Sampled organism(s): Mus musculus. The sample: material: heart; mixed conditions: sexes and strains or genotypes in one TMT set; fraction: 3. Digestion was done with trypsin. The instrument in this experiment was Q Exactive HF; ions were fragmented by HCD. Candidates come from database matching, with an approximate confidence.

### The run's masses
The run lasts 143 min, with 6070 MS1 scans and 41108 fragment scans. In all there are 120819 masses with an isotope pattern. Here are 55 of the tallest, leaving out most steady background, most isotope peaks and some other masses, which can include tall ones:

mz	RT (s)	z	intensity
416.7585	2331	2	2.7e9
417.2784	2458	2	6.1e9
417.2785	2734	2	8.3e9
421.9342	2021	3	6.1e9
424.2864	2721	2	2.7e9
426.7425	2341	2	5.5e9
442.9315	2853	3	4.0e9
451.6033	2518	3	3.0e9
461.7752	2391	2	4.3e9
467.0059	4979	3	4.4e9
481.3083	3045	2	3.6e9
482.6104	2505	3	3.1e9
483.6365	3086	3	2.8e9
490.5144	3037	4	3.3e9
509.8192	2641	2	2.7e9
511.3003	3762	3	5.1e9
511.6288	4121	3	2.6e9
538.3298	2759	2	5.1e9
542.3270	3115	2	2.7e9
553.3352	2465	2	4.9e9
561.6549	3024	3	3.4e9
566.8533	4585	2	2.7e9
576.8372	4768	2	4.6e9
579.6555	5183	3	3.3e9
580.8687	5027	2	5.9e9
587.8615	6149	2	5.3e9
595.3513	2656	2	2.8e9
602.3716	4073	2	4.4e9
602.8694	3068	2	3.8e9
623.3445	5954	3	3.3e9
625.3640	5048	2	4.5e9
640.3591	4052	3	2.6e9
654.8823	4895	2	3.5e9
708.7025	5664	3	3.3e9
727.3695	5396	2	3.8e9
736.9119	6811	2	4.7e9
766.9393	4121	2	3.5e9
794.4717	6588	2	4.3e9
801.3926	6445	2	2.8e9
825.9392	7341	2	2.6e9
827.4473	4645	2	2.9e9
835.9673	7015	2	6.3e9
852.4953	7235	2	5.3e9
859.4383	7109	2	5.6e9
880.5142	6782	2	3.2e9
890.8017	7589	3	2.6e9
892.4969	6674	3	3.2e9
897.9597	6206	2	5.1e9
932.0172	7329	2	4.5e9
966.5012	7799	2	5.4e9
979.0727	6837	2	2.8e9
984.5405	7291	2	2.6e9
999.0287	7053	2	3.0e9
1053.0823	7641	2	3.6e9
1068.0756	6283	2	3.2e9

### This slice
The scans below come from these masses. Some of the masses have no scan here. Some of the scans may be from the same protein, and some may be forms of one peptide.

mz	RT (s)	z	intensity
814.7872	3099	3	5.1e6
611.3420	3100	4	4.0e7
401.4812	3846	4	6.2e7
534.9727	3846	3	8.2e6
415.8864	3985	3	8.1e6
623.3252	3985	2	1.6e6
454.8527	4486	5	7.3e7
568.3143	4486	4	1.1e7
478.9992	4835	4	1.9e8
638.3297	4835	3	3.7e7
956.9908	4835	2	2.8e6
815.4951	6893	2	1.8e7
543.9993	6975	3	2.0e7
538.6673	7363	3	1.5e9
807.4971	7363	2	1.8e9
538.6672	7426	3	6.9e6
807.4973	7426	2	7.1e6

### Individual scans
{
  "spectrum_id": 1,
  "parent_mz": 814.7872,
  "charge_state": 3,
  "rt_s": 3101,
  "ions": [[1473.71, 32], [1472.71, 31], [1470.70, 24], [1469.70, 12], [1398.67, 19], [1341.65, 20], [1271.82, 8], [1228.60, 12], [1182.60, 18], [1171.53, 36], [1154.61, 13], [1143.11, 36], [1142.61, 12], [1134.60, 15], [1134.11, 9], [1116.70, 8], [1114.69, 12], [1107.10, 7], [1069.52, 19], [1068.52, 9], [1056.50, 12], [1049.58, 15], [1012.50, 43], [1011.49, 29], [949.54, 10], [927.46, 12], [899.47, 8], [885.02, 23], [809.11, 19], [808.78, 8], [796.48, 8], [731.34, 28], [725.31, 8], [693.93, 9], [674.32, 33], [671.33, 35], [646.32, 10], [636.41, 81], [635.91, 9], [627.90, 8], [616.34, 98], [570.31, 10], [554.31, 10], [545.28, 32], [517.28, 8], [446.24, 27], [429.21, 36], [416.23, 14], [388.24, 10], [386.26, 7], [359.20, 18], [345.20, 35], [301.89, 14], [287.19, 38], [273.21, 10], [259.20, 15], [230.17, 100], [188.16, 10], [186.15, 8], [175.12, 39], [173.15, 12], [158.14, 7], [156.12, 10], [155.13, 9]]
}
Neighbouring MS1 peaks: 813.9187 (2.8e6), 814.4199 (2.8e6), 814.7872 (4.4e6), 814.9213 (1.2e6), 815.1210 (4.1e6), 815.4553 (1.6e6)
Proposed sequence: [+229.1629]-DAEEGPVEDTK[+229.1629]PK[+229.1629]PSR
ID confidence: very high, 99%
Source protein: Troponin T, cardiac muscle (Tnnt2, P50752)
Peaks accounted for:
230.17	intact tag
636.41	y7^2+
175.12	y1
1171.53	b9
345.20	b1
674.32	b4
545.28	b3
731.34	b5
885.02	y12^2+
809.11	precursor-NH3^3+
359.20	y3
1049.58	y15^2+
416.23	b2
927.46	b7
1056.50	b8
949.54	y13^2+
646.32	a4
388.24	a2
693.93	y8^2+
517.28	a3
796.48	y5-NH3
627.90	y7-NH3^2+
899.47	a7
808.78	precursor-H2O^3+
1271.82	y7

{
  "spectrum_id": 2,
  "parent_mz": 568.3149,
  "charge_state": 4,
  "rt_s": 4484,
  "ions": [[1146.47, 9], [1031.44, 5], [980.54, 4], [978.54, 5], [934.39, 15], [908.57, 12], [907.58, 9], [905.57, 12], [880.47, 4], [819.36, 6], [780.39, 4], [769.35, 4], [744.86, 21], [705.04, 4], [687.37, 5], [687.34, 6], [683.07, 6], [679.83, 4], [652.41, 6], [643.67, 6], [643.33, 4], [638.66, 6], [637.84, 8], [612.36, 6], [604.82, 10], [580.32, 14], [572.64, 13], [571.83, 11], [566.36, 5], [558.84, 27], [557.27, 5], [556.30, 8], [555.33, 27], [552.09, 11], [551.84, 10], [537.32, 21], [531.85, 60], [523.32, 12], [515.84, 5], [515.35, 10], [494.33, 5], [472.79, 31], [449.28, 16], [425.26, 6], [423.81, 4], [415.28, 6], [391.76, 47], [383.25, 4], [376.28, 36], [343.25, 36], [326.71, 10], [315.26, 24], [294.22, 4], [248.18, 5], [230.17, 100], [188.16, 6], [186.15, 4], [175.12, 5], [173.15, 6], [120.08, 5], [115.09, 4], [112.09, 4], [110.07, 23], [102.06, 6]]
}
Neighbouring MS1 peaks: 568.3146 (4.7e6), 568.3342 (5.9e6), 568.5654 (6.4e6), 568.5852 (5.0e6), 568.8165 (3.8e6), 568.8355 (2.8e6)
Proposed sequence: [+229.1629]-IPDGERVDFDDIHRK[+229.1629]
ID confidence: very high, 99%
Source protein: Troponin T, cardiac muscle (Tnnt2, P50752)
Peaks accounted for:
230.17	intact tag
391.76	y4^2+
343.25	b1
376.28	y1
555.33	b3
315.26	a1
110.07	H immonium
744.86	b11^2+
449.28	y5^2+
580.32	y7^2+
572.64	y12^3+
326.71	y3-NH3^2+
515.35	y2-NH3
637.84	y8^2+
556.30	b8^2+
612.36	b4
652.41	y3-NH3
102.06	E immonium
687.34	b10^2+
643.67	y14^3+ isotope
120.08	F immonium
687.37	y9^2+
383.25	y4-NH3^2+
643.33	y14^3+
112.09	R-NH3 immonium
880.47	b6-NH3

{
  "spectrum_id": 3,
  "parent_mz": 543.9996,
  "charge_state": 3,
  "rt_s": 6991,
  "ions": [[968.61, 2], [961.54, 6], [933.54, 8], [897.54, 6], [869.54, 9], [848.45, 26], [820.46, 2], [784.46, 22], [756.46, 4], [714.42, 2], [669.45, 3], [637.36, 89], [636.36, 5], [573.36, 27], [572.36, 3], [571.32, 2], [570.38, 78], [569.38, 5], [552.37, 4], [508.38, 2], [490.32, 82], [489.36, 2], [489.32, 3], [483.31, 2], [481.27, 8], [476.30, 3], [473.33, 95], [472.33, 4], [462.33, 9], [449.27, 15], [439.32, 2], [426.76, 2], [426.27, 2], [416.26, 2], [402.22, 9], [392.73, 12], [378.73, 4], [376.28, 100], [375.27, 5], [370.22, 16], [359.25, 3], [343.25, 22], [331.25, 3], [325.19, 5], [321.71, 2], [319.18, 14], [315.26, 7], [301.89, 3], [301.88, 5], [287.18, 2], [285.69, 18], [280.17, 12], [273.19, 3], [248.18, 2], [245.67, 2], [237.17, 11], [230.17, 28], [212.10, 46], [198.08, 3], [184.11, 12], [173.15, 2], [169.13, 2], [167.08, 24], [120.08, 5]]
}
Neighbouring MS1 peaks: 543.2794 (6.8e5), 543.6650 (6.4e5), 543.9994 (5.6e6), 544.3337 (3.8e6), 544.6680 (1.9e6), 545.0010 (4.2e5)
Proposed sequence: [+229.1629]-LFM[+15.9949]PNLVPPK[+229.1629]
ID confidence: very high, 99%
Source protein: Troponin T, cardiac muscle (Tnnt2, P50752)
Peaks accounted for:
376.28	y1
473.33	y2
637.36	b3
490.32	b2
570.38	y3
212.10	int PN
230.17	intact tag
573.36	b3-CH4SO
848.45	b5
784.46	b5-CH4SO
343.25	b1
285.69	y3^2+
184.11	int PN-CO
237.17	y2^2+
462.33	a2
933.54	a6
315.26	a1
897.54	b6-CH4SO
961.54	b6
120.08	F immonium
325.19	int PNL
552.37	y3-H2O
359.25	y1-NH3
669.45	y4
820.46	a5

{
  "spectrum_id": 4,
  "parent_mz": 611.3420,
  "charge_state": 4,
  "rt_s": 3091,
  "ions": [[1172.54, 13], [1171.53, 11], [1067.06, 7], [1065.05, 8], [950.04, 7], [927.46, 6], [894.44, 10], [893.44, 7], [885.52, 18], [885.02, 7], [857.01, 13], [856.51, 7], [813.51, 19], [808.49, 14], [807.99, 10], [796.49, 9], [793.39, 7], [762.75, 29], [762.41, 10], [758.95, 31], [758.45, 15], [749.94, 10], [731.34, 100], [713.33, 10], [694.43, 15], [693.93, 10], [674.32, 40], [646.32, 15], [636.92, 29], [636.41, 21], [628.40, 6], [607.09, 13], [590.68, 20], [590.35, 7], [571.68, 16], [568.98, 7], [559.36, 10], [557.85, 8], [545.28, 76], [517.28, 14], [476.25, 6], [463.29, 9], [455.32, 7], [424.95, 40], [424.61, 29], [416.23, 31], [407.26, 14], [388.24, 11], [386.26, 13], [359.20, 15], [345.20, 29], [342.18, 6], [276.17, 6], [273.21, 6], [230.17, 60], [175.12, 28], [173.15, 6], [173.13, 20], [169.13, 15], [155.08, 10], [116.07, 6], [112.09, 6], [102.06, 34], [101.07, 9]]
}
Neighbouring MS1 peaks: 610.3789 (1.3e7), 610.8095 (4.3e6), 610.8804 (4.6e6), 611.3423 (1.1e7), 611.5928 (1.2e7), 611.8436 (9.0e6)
Same neutral mass as scan 1, at another charge and at about the same time. Shared peaks include that scan's b5, b7, b9, y1, y3, y7^2+, y8^2+ and y12^2+.
Proposed sequence: [+229.1629]-DAEEGPVEDTK[+229.1629]PK[+229.1629]PSR
ID confidence: very high, 99%
Source protein: Troponin T, cardiac muscle (Tnnt2, P50752)
Peaks accounted for:
731.34	b5
545.28	b3
230.17	intact tag
424.95	y7^3+ isotope
674.32	b4
102.06	E immonium
416.23	b2
636.92	y7^2+ isotope
345.20	b1
424.61	y7^3+
175.12	y1
636.41	y7^2+
813.51	y5
694.43	y8^2+ isotope
758.45	y9^2+
646.32	a4
359.20	y3
808.49	y10^2+ isotope
407.26	y5^2+
517.28	a3
1172.54	b9 isotope
607.09	precursor-NH3^4+
857.01	y11^2+ isotope
1171.53	b9
388.24	a2
749.94	y9-NH3^2+
155.08	int GP
713.33	b5-H2O
807.99	y10^2+
693.93	y8^2+
796.49	y5-NH3
590.35	y12^3+
856.51	y11^2+
455.32	int K[+229.1629]P
885.02	y12^2+
342.18	y3-NH3
927.46	b7
112.09	R-NH3 immonium

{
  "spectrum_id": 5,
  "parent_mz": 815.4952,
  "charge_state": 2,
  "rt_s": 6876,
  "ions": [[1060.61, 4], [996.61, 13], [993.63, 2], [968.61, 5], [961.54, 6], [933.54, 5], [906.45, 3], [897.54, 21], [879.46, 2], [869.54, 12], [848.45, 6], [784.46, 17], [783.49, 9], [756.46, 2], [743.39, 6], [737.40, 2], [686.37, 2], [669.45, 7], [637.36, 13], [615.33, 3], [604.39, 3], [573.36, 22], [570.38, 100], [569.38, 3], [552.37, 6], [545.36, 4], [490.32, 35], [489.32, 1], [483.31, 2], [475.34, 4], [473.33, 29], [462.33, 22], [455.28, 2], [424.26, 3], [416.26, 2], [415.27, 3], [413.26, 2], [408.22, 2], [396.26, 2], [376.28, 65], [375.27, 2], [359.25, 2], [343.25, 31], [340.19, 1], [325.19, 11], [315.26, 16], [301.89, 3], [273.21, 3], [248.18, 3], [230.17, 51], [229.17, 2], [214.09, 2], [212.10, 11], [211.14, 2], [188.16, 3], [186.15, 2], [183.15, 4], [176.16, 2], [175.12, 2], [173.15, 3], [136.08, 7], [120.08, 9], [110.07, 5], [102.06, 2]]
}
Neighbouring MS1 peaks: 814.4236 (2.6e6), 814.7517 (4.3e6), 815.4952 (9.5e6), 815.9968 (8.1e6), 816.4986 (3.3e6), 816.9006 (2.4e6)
The same neutral mass as scan 3, at another charge, but 2 min earlier. Recurring here: that scan's b2, b3, b5, b6, y1, y2, y3 and y4.
Proposed sequence: [+229.1629]-LFM[+15.9949]PNLVPPK[+229.1629]
ID confidence: very high, 99%
Source protein: Troponin T, cardiac muscle (Tnnt2, P50752)
Peaks accounted for:
570.38	y3
376.28	y1
230.17	intact tag
490.32	b2
343.25	b1
473.33	y2
462.33	a2
573.36	b3-CH4SO
897.54	b6-CH4SO
784.46	b5-CH4SO
315.26	a1
996.61	b7-CH4SO
637.36	b3
325.19	int PNL
212.10	int PN
120.08	F immonium
783.49	precursor-CH4SO^2+
669.45	y4
961.54	b6
552.37	y3-H2O
848.45	b5
933.54	a6
1060.61	b7
424.26	int PNLV
993.63	y7
359.25	y1-NH3
Likely also present: [+229.1629]-AANEAGYFNEEMAPIEVK[+229.1629]/3 at m/z 814.42, with y2 475.34, y3 604.39, b4 615.33, b5 686.37, b6 743.39, b7 906.45

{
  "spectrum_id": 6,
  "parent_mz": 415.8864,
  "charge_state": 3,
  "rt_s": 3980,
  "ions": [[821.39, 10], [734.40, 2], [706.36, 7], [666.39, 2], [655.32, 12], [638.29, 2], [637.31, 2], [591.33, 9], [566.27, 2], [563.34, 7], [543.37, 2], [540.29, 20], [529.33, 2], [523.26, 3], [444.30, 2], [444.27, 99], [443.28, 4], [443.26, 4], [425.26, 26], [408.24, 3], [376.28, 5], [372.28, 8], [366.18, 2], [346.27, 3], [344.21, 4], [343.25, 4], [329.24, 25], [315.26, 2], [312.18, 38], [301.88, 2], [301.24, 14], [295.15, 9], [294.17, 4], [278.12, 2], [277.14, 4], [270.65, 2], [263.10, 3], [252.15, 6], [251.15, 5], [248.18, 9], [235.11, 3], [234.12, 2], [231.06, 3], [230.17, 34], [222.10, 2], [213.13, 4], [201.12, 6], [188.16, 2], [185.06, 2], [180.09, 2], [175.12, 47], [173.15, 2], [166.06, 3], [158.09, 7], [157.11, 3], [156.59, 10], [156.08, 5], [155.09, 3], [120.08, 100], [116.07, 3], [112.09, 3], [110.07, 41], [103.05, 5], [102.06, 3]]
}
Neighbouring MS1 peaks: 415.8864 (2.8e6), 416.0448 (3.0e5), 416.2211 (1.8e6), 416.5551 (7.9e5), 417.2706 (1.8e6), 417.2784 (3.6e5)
Proposed sequence: [+229.1629]-VDFDDIHR
ID confidence: very high, 99%
Source protein: Troponin T, cardiac muscle (Tnnt2, P50752) (or a close relative)
Peaks accounted for:
120.08	F immonium
444.27	b2
175.12	y1
110.07	H immonium
312.18	y2
230.17	intact tag
425.26	y3
329.24	b1
540.29	y4
301.24	a1
655.32	y5
821.39	b5
156.59	y2^2+
295.15	y2-NH3
591.33	b3
706.36	b4
563.34	a3
158.09	y1-NH3
251.15	int IH
213.13	y3^2+
294.17	y2-H2O
112.09	R-NH3 immonium
235.11	int DF-CO
231.06	int DD
157.11	y1-H2O
263.10	int DF
408.24	y3-NH3
523.26	y4-NH3
366.18	int DIH
638.29	y5-NH3
270.65	y4^2+
637.31	y5-H2O

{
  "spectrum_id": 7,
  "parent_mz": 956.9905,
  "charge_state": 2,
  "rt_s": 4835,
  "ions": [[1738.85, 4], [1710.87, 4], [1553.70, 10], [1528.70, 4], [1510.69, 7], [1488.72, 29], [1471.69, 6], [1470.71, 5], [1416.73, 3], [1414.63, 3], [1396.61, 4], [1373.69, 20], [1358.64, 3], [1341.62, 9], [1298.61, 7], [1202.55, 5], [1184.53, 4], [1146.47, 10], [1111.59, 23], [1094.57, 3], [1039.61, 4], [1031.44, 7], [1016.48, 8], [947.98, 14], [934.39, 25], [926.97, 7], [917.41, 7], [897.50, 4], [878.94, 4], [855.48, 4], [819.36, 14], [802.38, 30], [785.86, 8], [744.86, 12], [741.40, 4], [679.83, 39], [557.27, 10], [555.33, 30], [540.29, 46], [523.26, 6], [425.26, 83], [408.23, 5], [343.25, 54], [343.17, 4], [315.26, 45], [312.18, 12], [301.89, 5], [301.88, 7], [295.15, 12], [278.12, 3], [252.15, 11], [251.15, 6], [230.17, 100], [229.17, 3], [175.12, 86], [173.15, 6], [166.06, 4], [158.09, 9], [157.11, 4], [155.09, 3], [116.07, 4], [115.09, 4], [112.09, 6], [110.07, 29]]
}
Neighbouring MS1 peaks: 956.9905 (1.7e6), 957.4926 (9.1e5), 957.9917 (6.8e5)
Against scan 2, the neutral mass is about 357.26 Da lighter. The peaks in common include that scan's b1, b3 and b11^2+.
Proposed sequence: [+229.1629]-IPDGERVDFDDIHR
ID confidence: very high, 99%
Source protein: Troponin T, cardiac muscle (Tnnt2, P50752)
Peaks accounted for:
230.17	intact tag
175.12	y1
425.26	y3
343.25	b1
540.29	y4
315.26	a1
679.83	y11^2+
802.38	y6
555.33	b3
110.07	H immonium
1488.72	b11
1111.59	b8
1373.69	b10
947.98	precursor-H2O^2+
312.18	y2
295.15	y2-NH3
744.86	b11^2+
1553.70	y13-NH3
158.09	y1-NH3
1341.62	y11-NH3
1016.48	y8
785.86	y13^2+
917.41	y7
251.15	int IH
523.26	y4-NH3
112.09	R-NH3 immonium
1471.69	b11-NH3
1470.71	b11-H2O
408.23	y3-NH3
343.17	int GER
157.11	y1-H2O
897.50	b6
741.40	b5
1738.85	b13
1710.87	a13
1094.57	b8-NH3
1358.64	y11

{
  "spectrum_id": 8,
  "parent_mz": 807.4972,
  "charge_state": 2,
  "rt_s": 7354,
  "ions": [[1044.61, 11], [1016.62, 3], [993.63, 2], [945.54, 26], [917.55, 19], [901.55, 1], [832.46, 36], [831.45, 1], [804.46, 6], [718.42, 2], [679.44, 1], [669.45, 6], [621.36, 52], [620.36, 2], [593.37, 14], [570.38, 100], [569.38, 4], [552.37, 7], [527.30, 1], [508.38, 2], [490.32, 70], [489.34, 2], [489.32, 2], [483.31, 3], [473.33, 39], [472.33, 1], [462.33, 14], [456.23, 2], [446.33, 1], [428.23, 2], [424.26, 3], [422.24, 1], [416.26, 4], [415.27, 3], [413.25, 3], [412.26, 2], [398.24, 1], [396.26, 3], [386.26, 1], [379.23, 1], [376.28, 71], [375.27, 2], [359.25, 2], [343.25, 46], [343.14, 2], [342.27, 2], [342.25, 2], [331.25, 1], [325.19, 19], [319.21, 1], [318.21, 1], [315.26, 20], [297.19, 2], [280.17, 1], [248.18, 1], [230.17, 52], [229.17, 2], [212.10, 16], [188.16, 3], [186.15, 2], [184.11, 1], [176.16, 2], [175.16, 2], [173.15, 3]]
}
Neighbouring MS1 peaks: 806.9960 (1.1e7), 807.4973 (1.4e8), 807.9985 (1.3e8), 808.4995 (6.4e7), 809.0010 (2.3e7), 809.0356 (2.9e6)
Relative to scan 5, the neutral mass is about 16.00 Da lighter. Shared peaks include that scan's b1, b2, y1, y2, y3, y4 and y7. Moved by the same mass: scan 5's b3 to 621.36, b5 to 832.46, b6 to 945.54, b7 to 1044.61.
Proposed sequence: [+229.1629]-LFMPNLVPPK[+229.1629]
ID confidence: very high, 99%
Source protein: Troponin T, cardiac muscle (Tnnt2, P50752)
Peaks accounted for:
570.38	y3
376.28	y1
490.32	b2
230.17	intact tag
621.36	b3
343.25	b1
473.33	y2
832.46	b5
945.54	b6
315.26	a1
917.55	a6
325.19	int PNL
212.10	int PN
593.37	a3
462.33	a2
1044.61	b7
552.37	y3-H2O
804.46	a5
669.45	y4
1016.62	a7
424.26	int PNLV
343.14	int MPN
456.23	int MPNL
993.63	y7
359.25	y1-NH3
718.42	b4
184.11	int PN-CO

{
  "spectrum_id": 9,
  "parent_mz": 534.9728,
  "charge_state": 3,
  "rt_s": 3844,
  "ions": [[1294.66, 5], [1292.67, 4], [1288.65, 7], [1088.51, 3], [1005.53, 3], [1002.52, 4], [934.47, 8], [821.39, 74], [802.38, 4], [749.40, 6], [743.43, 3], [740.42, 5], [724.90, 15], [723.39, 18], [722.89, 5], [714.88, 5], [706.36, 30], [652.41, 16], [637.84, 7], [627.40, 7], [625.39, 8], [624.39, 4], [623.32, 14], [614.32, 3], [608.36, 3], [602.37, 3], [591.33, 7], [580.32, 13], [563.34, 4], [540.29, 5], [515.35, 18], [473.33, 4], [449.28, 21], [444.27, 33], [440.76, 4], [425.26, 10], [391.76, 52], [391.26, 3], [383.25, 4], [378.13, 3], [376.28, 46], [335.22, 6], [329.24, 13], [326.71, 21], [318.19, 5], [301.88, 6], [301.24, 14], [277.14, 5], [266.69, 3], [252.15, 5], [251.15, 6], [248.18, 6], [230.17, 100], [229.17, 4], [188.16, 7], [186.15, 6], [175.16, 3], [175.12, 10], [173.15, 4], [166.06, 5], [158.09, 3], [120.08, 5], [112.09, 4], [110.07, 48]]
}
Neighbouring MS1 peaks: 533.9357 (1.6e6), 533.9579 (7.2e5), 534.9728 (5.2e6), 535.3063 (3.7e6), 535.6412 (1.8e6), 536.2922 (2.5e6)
Against scan 6, this peptide measures about 357.26 Da heavier. Shared peaks include scan 6's b1, b2, b3, b4 and b5. Shifted by that mass, divided by the ion's charge: scan 6's y2^2+ to 335.22 (y3^2+ here), y3^2+ to 391.76 (y4^2+ here), y4^2+ to 449.28 (y5^2+ here).
Proposed sequence: [+229.1629]-VDFDDIHRK[+229.1629]
ID confidence: very high, 99%
Source protein: Troponin T, cardiac muscle (Tnnt2, P50752) (or a close relative)
Peaks accounted for:
230.17	intact tag
821.39	b5
391.76	y4^2+
110.07	H immonium
376.28	y1
444.27	b2
706.36	b4
326.71	y3-NH3^2+
449.28	y5^2+
515.35	y2-NH3
652.41	y3-NH3
301.24	a1
329.24	b1
580.32	y7^2+
934.47	b6
637.84	y8^2+
591.33	b3
251.15	int IH
335.22	y3^2+
120.08	F immonium
383.25	y4-NH3^2+
440.76	y5-NH3^2+
112.09	R-NH3 immonium
563.34	a3
378.13	int DFD
614.32	b8^2+
266.69	y2^2+

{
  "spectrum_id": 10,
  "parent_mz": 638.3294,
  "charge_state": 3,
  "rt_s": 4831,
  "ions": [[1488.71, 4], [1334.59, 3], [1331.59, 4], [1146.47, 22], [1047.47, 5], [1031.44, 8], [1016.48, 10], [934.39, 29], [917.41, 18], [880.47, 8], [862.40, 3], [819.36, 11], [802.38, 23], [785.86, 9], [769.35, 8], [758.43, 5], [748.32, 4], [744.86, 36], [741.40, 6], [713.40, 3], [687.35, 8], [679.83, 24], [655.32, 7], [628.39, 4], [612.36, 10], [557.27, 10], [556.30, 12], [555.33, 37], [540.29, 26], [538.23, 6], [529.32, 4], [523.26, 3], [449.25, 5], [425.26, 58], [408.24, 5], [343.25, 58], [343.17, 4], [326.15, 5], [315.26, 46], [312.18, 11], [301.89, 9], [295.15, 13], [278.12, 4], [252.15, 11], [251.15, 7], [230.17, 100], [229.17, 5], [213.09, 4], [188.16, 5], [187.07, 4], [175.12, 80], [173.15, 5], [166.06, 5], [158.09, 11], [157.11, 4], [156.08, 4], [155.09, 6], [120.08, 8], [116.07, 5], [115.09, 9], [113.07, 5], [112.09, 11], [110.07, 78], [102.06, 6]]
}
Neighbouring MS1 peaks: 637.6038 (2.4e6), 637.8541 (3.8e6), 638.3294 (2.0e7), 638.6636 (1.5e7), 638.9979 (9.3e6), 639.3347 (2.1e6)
Same neutral mass as scan 7, in a different charge state and at about the same time. Shared peaks include that scan's y2, y3, y4, y6, y7, y8, y11^2+ and y13^2+.
Proposed sequence: [+229.1629]-IPDGERVDFDDIHR
ID confidence: very high, 99%
Source protein: Troponin T, cardiac muscle (Tnnt2, P50752)
Peaks accounted for:
230.17	intact tag
175.12	y1
110.07	H immonium
425.26	y3
343.25	b1
315.26	a1
555.33	b3
744.86	b11^2+
540.29	y4
679.83	y11^2+
802.38	y6
917.41	y7
295.15	y2-NH3
556.30	b8^2+
112.09	R-NH3 immonium
158.09	y1-NH3
312.18	y2
612.36	b4
1016.48	y8
785.86	y13^2+
120.08	F immonium
687.35	b10^2+
880.47	b6-NH3
251.15	int IH
655.32	y5
741.40	b5
102.06	E immonium
408.24	y3-NH3
449.25	b6^2+
1488.71	b11
187.07	int GE
213.09	int PD
157.11	y1-H2O
343.17	int GER
713.40	a5
523.26	y4-NH3

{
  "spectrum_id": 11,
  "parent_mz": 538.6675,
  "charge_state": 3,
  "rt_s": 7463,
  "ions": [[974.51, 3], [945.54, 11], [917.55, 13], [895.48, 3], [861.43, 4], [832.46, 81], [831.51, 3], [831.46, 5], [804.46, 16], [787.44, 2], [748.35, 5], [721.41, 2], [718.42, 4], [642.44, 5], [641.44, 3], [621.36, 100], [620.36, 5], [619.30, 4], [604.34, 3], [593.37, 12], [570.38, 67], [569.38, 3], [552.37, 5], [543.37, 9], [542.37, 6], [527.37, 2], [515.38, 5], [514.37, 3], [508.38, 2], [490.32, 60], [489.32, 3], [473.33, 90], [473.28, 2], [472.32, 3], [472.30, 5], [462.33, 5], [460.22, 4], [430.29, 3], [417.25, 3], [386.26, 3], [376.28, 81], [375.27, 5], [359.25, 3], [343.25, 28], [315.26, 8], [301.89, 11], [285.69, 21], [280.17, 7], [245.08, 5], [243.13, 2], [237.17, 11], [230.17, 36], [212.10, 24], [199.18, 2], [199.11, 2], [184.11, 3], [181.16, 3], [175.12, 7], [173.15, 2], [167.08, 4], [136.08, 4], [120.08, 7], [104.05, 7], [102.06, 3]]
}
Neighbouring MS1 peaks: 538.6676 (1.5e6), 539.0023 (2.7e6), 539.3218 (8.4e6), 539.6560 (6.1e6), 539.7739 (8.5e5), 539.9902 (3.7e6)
Same neutral mass as scan 8, in a different charge state, but 2 min later. The peaks in common include scan 8's b2, b3, b4, b5, b6, y1, y2 and y3.
Proposed sequence: [+229.1629]-LFMPNLVPPK[+229.1629]
ID confidence: very high, 99%
Source protein: Troponin T, cardiac muscle (Tnnt2, P50752)
Peaks accounted for:
621.36	b3
473.33	y2
832.46	b5
376.28	y1
570.38	y3
490.32	b2
230.17	intact tag
343.25	b1
212.10	int PN
285.69	y3^2+
804.46	a5
917.55	a6
593.37	a3
945.54	b6
237.17	y2^2+
315.26	a1
120.08	F immonium
104.05	M immonium
552.37	y3-H2O
462.33	a2
718.42	b4
359.25	y1-NH3
184.11	int PN-CO

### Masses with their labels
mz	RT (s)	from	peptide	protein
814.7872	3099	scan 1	[+229.1629]-DAEEGPVEDTK[+229.1629]PK[+229.1629]PSR	Tnnt2
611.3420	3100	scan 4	[+229.1629]-DAEEGPVEDTK[+229.1629]PK[+229.1629]PSR	Tnnt2
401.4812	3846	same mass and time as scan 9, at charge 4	[+229.1629]-VDFDDIHRK[+229.1629]	Tnnt2 (or a close relative)
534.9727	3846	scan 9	[+229.1629]-VDFDDIHRK[+229.1629]	Tnnt2 (or a close relative)
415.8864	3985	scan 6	[+229.1629]-VDFDDIHR	Tnnt2 (or a close relative)
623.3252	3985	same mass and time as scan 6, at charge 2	[+229.1629]-VDFDDIHR	Tnnt2 (or a close relative)
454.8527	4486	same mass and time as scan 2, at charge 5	[+229.1629]-IPDGERVDFDDIHRK[+229.1629]	Tnnt2
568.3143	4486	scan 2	[+229.1629]-IPDGERVDFDDIHRK[+229.1629]	Tnnt2
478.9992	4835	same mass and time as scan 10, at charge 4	[+229.1629]-IPDGERVDFDDIHR	Tnnt2
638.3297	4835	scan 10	[+229.1629]-IPDGERVDFDDIHR	Tnnt2
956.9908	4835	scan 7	[+229.1629]-IPDGERVDFDDIHR	Tnnt2
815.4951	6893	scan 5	[+229.1629]-LFM[+15.9949]PNLVPPK[+229.1629]	Tnnt2
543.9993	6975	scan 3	[+229.1629]-LFM[+15.9949]PNLVPPK[+229.1629]	Tnnt2
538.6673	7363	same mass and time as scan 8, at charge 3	[+229.1629]-LFMPNLVPPK[+229.1629]	Tnnt2
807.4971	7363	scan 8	[+229.1629]-LFMPNLVPPK[+229.1629]	Tnnt2
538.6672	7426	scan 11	[+229.1629]-LFMPNLVPPK[+229.1629]	Tnnt2
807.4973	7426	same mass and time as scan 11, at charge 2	[+229.1629]-LFMPNLVPPK[+229.1629]	Tnnt2

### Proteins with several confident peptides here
- Scans 1, 2, 3, 4, 5, 6, 7, 8, 9, 10 and 11: 6 peptides of Troponin T, cardiac muscle (Tnnt2, P50752). These scans cover residues 66-106 of its 301 residues. 2 of the peptides could also come from a close relative.